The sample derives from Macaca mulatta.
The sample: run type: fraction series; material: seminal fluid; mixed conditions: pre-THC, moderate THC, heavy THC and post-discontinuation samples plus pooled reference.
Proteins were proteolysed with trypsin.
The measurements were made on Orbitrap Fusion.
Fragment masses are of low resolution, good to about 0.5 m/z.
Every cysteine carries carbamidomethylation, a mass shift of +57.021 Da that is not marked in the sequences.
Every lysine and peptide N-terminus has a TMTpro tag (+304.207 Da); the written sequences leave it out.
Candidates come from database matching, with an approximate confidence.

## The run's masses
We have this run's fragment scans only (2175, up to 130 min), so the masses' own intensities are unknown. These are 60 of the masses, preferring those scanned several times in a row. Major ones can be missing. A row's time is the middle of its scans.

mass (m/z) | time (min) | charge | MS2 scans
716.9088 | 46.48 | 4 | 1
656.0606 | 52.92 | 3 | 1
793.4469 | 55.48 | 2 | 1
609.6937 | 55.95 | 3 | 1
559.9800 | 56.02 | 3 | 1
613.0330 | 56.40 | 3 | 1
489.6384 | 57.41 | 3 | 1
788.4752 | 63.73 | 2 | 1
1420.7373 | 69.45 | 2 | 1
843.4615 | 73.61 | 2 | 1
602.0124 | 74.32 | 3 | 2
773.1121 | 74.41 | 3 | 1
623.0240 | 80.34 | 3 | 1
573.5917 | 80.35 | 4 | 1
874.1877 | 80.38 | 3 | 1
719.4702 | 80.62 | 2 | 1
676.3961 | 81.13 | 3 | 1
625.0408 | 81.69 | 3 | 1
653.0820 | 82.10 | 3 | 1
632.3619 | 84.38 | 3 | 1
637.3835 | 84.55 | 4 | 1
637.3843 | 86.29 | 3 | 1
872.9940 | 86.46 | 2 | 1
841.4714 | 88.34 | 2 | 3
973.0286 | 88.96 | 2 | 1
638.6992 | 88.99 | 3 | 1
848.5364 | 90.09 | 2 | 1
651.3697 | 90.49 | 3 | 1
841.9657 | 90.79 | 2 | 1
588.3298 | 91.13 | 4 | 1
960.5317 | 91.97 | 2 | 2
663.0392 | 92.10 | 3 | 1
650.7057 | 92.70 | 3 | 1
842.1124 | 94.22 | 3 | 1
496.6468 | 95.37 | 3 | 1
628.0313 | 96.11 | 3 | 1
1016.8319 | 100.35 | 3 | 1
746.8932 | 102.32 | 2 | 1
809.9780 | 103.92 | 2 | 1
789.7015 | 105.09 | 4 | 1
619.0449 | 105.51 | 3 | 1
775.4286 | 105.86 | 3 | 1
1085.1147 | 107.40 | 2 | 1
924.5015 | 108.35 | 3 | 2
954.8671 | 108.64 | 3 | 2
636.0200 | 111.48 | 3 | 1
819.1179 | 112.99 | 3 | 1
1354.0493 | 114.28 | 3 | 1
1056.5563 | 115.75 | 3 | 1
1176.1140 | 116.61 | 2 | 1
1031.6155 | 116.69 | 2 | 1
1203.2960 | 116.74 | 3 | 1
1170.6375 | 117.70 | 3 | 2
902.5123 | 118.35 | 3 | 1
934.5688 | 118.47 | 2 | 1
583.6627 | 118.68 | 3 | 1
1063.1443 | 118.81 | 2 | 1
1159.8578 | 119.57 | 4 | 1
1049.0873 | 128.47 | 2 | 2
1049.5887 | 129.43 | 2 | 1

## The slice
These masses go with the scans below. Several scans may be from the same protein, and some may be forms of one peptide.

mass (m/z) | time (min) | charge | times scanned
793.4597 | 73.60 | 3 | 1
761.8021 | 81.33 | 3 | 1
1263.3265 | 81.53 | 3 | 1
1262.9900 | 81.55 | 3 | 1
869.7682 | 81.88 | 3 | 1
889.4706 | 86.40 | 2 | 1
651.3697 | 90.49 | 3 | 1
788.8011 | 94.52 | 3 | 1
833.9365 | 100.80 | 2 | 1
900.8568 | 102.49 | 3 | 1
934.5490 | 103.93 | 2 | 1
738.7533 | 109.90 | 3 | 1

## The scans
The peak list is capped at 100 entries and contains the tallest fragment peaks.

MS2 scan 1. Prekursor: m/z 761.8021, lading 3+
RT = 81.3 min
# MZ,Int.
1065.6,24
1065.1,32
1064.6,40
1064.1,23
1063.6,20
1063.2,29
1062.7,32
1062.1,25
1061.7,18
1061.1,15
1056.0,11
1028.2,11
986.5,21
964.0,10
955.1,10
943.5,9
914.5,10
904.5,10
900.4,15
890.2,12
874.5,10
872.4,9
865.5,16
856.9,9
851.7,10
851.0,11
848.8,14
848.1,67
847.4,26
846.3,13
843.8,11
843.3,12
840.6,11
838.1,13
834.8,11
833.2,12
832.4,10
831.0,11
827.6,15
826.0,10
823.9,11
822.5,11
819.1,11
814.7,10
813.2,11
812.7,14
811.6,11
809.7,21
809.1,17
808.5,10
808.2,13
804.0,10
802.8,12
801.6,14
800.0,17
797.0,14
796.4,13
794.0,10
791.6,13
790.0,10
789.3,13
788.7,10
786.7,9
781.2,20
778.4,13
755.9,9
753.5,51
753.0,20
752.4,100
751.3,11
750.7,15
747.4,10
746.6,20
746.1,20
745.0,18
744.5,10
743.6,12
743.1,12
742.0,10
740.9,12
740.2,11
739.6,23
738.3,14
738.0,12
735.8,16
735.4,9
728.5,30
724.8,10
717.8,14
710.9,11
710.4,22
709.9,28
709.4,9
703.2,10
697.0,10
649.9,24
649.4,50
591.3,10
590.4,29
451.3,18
Interpretation: ATLPSPDKLPGFK [strong, 85%]; alternatively something else [very weak, 15%]
Fragment ions: y1 451.3, y4 752.4, y5 865.5, y6^2 649.4, b3 590.4, b7 986.5, b8^2 709.9, b3 isotope 591.3

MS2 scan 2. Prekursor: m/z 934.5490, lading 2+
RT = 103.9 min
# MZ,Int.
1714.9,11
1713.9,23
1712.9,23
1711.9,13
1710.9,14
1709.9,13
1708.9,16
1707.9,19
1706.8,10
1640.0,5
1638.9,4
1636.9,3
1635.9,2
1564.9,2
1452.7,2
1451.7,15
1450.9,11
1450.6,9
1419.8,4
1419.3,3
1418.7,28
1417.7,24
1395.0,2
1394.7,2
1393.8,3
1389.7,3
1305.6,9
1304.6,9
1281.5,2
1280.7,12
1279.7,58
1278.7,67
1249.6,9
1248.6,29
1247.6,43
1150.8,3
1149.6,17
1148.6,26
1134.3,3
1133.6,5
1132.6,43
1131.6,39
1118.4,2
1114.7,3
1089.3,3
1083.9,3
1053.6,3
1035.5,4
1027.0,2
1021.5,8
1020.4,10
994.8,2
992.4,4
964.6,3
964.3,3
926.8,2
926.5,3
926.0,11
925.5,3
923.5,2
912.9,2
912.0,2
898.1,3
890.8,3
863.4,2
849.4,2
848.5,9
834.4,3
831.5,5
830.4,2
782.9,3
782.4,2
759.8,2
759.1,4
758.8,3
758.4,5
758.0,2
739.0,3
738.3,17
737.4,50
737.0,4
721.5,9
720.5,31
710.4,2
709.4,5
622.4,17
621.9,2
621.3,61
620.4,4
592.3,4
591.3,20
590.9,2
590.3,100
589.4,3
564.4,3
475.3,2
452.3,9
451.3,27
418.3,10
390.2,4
Interpretation: LGDFPWQVGIK [very strong, 99%]
Fragment ions: y1 451.3, y2 564.4, y3 621.3, y4 720.5, y5 848.5, y7 1131.6, y8 1278.7, y9 1393.8, y10 1450.9, b1 418.3, b2 475.3, b3 590.3, b4 737.4, b5 834.4, b6 1020.4, b7 1148.6, b8 1247.6, b9 1304.6, b10 1417.7, y5-NH3 831.5, y7-NH3 1114.7, a1 390.2, a4 709.4, a10 1389.7, precursor-H2O^2 925.5, y1 isotope 452.3, y4 isotope 721.5, b4 isotope 738.3, y5 isotope 849.4, b6 isotope 1021.5, b7 isotope 1149.6, b8 isotope 1248.6, y8 isotope 1279.7, b9 isotope 1305.6, y9 isotope 1394.7

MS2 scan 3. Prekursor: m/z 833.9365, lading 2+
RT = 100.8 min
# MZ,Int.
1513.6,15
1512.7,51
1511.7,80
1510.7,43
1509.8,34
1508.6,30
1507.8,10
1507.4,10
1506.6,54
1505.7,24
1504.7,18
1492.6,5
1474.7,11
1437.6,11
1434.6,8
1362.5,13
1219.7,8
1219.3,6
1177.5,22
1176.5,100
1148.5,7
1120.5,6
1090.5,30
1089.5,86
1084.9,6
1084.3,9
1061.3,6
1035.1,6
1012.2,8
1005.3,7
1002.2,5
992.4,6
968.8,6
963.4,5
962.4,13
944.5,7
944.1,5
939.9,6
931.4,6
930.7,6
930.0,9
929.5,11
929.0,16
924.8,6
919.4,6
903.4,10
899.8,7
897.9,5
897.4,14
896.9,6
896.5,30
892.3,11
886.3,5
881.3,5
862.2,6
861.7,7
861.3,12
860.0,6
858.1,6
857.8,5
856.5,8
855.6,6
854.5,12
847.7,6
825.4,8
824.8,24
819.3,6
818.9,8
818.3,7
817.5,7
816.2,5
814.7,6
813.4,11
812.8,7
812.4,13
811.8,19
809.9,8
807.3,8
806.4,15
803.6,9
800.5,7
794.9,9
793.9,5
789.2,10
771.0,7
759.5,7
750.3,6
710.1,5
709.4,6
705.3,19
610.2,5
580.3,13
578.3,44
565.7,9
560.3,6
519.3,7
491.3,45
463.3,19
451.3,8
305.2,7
Interpretation: WSPWTWASSVR [very strong, 99%]
Fragment ions: y5 519.3, y6 705.3, y7 806.4, y8 992.4, y9 1089.5, y10 1176.5, b1 491.3, b2 578.3, b4 861.3, b5 962.4, b6 1148.5, b7 1219.7, b10 1492.6, b2-H2O 560.3, b5-H2O 944.5, b10-H2O 1474.7, a1 463.3, a6 1120.5, precursor-H2O^2 824.8, y7 isotope 807.3, b5 isotope 963.4, y9 isotope 1090.5, y10 isotope 1177.5

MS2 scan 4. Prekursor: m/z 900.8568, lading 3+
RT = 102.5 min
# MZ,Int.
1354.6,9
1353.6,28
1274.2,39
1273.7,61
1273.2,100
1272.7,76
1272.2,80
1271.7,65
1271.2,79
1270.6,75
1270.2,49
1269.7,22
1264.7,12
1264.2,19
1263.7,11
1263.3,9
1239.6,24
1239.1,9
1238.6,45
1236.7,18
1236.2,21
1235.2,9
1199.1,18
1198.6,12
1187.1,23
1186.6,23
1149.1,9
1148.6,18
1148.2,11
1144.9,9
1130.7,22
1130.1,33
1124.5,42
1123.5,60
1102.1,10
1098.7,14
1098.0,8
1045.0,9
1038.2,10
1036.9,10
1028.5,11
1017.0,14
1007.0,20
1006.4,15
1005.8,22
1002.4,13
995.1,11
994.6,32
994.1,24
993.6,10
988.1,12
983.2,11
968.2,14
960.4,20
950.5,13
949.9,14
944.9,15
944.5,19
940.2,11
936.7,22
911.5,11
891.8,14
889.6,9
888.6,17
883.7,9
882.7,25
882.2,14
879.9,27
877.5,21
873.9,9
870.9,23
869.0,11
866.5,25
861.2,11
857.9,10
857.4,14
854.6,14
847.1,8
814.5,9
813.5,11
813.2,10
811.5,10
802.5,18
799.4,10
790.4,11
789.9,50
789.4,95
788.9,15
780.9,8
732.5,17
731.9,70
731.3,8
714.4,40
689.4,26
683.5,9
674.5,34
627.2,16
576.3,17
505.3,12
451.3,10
Interpretation: TVAILLKDDYFVSGAGLPGR [very strong, 99%]
Fragment ions: y7 627.2, y8 714.4, y9 813.5, y10 960.4, y11 1123.5, y12 1238.6, y13 1353.6, y15^2 949.9, y18^2 1098.7, y19^2 1148.2, b2 505.3, b3 576.3, b4 689.4, b5 802.5, b7^2 674.5, b8^2 731.9, b9^2 789.4, b11^2 944.5, b12^2 994.1, b16^2 1130.1, b17^2 1186.6, b18^2 1235.2, b19^2 1263.7, y11 isotope 1124.5, y13 isotope 1354.6

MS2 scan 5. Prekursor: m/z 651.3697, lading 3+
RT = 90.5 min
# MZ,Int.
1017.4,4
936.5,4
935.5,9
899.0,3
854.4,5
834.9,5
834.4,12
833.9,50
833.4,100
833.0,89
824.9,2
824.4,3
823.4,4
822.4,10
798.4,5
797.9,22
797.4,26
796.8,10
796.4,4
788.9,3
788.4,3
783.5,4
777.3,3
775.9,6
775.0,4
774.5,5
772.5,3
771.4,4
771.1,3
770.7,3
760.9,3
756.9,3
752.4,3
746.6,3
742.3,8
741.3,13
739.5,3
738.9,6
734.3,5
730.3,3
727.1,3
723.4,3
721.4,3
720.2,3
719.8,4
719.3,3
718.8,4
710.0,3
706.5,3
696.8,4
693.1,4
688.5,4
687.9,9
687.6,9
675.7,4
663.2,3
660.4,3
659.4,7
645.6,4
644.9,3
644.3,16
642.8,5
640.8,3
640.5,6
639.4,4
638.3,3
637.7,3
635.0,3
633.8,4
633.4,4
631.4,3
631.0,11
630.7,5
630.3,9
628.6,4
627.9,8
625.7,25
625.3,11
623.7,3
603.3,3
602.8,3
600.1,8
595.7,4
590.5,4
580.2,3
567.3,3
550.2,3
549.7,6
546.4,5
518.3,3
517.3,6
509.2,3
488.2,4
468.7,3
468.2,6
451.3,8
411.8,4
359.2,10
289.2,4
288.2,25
Interpretation: QLIYLYLSHNDIR [very strong, 99%]
Fragment ions: y2 288.2, y4 517.3, y6 741.3, y7 854.4, y8 1017.4, b2 546.4, b3 659.4, b4 822.4, b5 935.5, b11^2 833.4, b3 isotope 660.4, b4 isotope 823.4, b5 isotope 936.5

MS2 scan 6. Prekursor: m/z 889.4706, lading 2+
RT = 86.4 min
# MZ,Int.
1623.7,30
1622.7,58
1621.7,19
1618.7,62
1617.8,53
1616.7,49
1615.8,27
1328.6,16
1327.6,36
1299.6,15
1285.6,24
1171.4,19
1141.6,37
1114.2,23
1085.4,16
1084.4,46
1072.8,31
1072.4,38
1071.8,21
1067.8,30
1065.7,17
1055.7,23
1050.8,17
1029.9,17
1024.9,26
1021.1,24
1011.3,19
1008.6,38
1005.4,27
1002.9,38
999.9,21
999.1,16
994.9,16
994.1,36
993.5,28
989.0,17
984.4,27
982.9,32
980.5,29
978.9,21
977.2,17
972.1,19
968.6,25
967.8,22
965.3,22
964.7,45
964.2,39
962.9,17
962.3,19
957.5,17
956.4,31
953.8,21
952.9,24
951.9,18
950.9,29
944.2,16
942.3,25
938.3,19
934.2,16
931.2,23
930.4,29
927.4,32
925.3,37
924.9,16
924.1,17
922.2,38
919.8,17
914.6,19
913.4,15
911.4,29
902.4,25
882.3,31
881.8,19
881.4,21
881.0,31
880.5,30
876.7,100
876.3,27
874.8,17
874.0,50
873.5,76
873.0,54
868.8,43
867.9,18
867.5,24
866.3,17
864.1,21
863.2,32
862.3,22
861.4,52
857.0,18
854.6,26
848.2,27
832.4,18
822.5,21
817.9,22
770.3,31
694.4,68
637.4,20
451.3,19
Interpretation: GMNYWQGWK [strong, 90%]
Fragment ions: y1 451.3, y2 637.4, y3 694.4, y4 822.5, y5 1008.6, y7 1285.6, b4 770.3, b5 956.4, b6 1084.4, b7 1141.6, b8 1327.6, precursor-H2O^2 880.5, b5 isotope 957.5, b6 isotope 1085.4, b8 isotope 1328.6

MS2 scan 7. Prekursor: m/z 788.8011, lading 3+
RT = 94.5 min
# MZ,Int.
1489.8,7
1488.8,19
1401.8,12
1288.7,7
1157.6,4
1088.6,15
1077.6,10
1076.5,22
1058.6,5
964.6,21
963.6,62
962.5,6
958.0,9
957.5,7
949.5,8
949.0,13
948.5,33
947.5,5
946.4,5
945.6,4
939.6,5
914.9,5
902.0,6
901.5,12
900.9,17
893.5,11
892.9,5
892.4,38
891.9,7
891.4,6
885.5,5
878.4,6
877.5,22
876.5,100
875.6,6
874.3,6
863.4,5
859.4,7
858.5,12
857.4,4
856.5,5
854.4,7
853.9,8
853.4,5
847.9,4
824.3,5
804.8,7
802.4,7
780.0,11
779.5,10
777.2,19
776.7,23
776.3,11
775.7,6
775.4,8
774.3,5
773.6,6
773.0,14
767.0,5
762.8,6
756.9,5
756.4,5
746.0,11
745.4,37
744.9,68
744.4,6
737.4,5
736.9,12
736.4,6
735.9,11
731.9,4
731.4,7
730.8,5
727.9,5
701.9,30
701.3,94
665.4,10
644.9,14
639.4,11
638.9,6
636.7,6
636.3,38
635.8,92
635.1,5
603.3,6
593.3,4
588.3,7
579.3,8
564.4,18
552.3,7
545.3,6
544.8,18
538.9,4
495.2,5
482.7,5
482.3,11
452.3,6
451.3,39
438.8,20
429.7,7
Interpretation: VLCSQPVSILSPNTLK [very strong, 99%]
Fragment ions: y1 451.3, y2 564.4, y3 665.4, y4 779.5, y5 876.5, y5^2 438.8, y6 963.6, y6^2 482.3, y7 1076.5, y9^2 638.9, y11^2 736.9, b5 892.4, b7 1088.6, b7^2 544.8, b8^2 588.3, b9 1288.7, b9^2 644.9, b10 1401.8, b10^2 701.3, b11 1488.8, b11^2 744.9, b14^2 900.9, b15^2 958.0, y5-H2O 858.5, y6-H2O 945.6, b8-H2O 1157.6, b8-H2O^2 579.3, b9-H2O^2 635.8, b11-H2O^2 735.9, b15-H2O^2 948.5, y1 isotope 452.3, y5-H2O isotope 859.4, y5 isotope 877.5, y6 isotope 964.6, y7 isotope 1077.6, b11 isotope 1489.8

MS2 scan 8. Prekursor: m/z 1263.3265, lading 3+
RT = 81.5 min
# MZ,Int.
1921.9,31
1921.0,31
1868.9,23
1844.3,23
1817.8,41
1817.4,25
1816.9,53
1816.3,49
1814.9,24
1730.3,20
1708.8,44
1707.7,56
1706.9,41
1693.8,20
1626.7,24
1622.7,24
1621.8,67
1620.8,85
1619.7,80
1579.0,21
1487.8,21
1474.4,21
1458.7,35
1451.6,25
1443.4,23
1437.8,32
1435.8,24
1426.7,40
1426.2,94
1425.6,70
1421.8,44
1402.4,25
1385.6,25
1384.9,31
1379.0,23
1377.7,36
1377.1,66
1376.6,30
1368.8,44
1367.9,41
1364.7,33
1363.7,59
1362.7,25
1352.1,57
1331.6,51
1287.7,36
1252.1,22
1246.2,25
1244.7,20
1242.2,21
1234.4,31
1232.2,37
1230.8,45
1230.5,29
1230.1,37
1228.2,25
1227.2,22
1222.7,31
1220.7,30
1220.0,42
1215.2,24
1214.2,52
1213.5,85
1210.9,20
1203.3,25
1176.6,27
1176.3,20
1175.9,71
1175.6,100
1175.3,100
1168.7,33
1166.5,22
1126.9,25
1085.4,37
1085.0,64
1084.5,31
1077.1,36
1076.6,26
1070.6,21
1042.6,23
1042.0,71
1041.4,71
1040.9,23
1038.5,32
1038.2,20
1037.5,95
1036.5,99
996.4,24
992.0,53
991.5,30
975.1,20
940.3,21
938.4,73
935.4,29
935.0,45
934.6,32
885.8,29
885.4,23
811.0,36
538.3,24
Interpretation: DCGSVDGVIKEVNVSPCPTQPCQ(+0.98)LSK [very weak, 35%]; alternatively DCGSVDGVIKEVNVSPCPTQ(+0.98)PCQLSK [very weak, 25%]; alternatively DCGSVDGVIKEVNVSPCPTQPCQLSK via the M+1 peak [very weak, 5%]; alternatively DCGSVDGVIKEVN(+0.98)VSPCPTQPCQLSK [very weak, 5%]; alternatively something else [very weak, 30%]
Fragment ions (top candidate): y2 538.3, y5 940.3, y6 1037.5, y9 1363.7, y11 1620.8, y11^2 811.0, y12 1707.7, y14 1921.0, y20^2 1426.2, b6 938.4, b11^2 885.4, b12^2 934.6, b13^2 992.0, b14^2 1041.4, b15^2 1085.0, b17^2 1213.5, b20^2 1376.6, y21-H2O^2 1474.4, y9 isotope 1364.7, y11 isotope 1621.8, y12 isotope 1708.8, y14 isotope 1921.9

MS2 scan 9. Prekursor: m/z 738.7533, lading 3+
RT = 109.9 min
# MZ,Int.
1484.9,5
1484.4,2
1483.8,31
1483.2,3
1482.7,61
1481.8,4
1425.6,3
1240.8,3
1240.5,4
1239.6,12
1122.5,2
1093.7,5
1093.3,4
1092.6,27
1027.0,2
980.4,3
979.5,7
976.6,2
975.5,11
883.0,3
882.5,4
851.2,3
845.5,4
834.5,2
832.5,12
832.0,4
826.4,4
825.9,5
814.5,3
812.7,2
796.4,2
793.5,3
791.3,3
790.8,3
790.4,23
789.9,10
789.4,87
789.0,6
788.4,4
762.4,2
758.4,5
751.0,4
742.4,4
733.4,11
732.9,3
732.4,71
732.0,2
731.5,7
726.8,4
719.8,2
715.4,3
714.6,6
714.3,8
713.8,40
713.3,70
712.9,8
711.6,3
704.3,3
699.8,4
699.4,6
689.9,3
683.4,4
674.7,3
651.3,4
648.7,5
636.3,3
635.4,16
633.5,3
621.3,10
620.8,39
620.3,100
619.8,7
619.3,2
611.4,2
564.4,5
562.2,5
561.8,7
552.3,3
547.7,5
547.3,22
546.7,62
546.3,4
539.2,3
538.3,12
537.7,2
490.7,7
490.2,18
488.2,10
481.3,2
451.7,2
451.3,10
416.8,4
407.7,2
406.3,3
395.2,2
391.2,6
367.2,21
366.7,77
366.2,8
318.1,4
Interpretation: TPETVFIFWGPPSK [very strong, 99%]
Fragment ions: y1 451.3, y2 538.3, y3 635.4, y4 732.4, y4^2 366.7, y5 789.4, y6 975.5, y6^2 488.2, y7^2 561.8, y10 1481.8, b1 406.3, b5 832.5, b6 979.5, b6^2 490.2, b7 1092.6, b7^2 546.7, b8 1239.6, b8^2 620.3, b9^2 713.3, b10 1482.7, y2 isotope 539.2, y3 isotope 636.3, y6 isotope 976.6, b6 isotope 980.4, b8 isotope 1240.5

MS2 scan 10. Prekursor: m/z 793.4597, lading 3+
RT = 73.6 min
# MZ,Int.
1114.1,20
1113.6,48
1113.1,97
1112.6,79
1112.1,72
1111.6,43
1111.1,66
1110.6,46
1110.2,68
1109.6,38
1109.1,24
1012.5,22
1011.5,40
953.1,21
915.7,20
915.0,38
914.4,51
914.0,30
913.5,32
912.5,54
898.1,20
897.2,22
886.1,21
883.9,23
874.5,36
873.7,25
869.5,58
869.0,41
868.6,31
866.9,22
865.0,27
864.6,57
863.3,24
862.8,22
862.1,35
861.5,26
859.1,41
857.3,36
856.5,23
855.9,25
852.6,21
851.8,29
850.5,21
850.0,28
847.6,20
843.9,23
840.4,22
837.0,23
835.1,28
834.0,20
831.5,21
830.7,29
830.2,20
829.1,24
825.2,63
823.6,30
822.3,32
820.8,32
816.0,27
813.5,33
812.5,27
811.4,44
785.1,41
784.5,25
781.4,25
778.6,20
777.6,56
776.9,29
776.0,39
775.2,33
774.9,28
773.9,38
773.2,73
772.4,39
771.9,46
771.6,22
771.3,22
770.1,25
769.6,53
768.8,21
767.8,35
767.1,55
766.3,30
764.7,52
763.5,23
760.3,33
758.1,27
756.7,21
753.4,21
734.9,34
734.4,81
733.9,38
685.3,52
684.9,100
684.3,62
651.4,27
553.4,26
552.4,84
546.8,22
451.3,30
Interpretation: LKLECDVTCVTK [very strong, 99%]
Fragment ions: y1 451.3, y2 552.4, y3 651.4, y4 811.4, y5 912.5, y6 1011.5, y10^2 764.7, b2 850.5, b4^2 546.8, b6^2 684.3, b7^2 733.9, b8^2 784.5, b9^2 864.6, b10^2 914.0, y2 isotope 553.4, y4 isotope 812.5, y5 isotope 913.5, y6 isotope 1012.5

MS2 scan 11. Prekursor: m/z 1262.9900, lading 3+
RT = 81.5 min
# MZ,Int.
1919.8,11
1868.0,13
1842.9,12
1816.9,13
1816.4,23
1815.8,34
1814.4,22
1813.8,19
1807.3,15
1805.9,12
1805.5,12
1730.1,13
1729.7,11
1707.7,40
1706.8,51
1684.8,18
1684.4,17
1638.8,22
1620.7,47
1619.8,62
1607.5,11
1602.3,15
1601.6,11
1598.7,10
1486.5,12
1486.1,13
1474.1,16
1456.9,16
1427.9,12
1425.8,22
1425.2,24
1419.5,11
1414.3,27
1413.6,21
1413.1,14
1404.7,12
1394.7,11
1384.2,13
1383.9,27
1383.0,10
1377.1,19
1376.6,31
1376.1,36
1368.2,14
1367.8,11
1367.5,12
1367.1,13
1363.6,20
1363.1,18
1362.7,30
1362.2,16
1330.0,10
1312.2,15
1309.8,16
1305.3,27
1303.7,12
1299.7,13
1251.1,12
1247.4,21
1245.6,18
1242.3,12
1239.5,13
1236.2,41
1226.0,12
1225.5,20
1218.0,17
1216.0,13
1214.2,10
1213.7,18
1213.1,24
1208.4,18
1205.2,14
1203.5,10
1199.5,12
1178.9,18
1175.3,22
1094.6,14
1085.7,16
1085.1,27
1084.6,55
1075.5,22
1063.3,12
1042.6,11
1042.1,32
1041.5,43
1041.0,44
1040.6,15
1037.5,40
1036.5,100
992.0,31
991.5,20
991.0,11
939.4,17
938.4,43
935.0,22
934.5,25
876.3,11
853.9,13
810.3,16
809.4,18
Interpretation: DCGSVDGVIKEVNVSPCPTQPCQLSK [strong, 90%]
Fragment ions: y6 1036.5, y9 1362.7, y11 1619.8, y12 1706.8, y12^2 853.9, y13 1805.9, y14 1919.8, y25^2 1684.8, b6 938.4, b12 1868.0, b12^2 934.5, b13^2 992.0, b14^2 1041.0, b15^2 1084.6, b17^2 1213.1, b19^2 1312.2, b20^2 1376.1, y20^2 or b21^2 1425.2, b6 isotope 939.4, y6 isotope 1037.5, y11 isotope 1620.7, y12 isotope 1707.7

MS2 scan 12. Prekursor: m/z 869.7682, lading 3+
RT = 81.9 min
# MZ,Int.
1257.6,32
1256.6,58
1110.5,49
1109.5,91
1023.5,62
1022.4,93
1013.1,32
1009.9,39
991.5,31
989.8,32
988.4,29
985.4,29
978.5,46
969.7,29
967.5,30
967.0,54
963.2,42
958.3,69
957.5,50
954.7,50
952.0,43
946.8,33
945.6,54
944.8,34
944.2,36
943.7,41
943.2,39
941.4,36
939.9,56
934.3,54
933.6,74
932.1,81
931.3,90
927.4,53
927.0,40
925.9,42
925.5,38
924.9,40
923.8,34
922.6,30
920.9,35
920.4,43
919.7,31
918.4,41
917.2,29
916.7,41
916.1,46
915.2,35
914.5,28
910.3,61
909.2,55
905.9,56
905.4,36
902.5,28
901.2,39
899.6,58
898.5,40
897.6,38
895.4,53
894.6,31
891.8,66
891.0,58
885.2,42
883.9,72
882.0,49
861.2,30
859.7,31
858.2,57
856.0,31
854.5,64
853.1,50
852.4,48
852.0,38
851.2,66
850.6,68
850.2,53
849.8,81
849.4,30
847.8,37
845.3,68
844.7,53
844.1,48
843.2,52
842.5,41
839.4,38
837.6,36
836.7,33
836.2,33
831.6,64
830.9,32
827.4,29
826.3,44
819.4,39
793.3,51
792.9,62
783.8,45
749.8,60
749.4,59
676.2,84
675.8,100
Interpretation: THLYVCGSGAFSPVCTYLNR via the M+1 peak [very weak, 30%]; alternatively something else [moderate, 70%]
Fragment ions: y6 826.3, y7 925.5, y8 1022.4, y9 1109.5, y10 1256.6, y16^2 894.6, b4 819.4, b11^2 749.4, b12^2 792.9, b14^2 891.0, y6 isotope 827.4, y8 isotope 1023.5, y9 isotope 1110.5, y10 isotope 1257.6

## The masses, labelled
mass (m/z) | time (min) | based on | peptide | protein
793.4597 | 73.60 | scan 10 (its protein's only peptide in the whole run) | LKLECDVTCVTK | SPINT4 (rests on one peptide)
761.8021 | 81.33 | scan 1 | ATLPSPDKLPGFK | UBA1
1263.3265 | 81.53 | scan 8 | DCGSVDGVIKEVNVSPCPTQPCQ(+0.98)LSK (only a guess) | NPC2, if the peptide is right
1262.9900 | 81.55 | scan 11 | DCGSVDGVIKEVNVSPCPTQPCQLSK | NPC2
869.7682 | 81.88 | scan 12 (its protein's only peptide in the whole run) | THLYVCGSGAFSPVCTYLNR via the M+1 peak (only a guess) | SEMA3C, if the peptide is right (rests on one peptide)
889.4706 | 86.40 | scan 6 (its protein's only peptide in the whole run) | GMNYWQGWK | Glycosyl hydrolases family 22 (GH22) domain-containing protein (A0A1D5Q6U0) (rests on one peptide)
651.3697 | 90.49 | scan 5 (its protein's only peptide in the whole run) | QLIYLYLSHNDIR | CHAD (rests on one peptide)
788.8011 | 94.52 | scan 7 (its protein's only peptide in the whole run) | VLCSQPVSILSPNTLK | Acrosin-binding protein (A0A8J8Y1G7) (rests on one peptide)
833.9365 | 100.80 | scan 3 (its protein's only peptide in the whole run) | WSPWTWASSVR | SEMA3C (rests on one peptide)
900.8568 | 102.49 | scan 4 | TVAILLKDDYFVSGAGLPGR | PTPRG
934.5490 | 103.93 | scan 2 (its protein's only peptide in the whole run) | LGDFPWQVGIK | CFI (rests on one peptide)
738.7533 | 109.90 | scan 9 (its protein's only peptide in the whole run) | TPETVFIFWGPPSK | ST6GALNAC6 (rests on one peptide)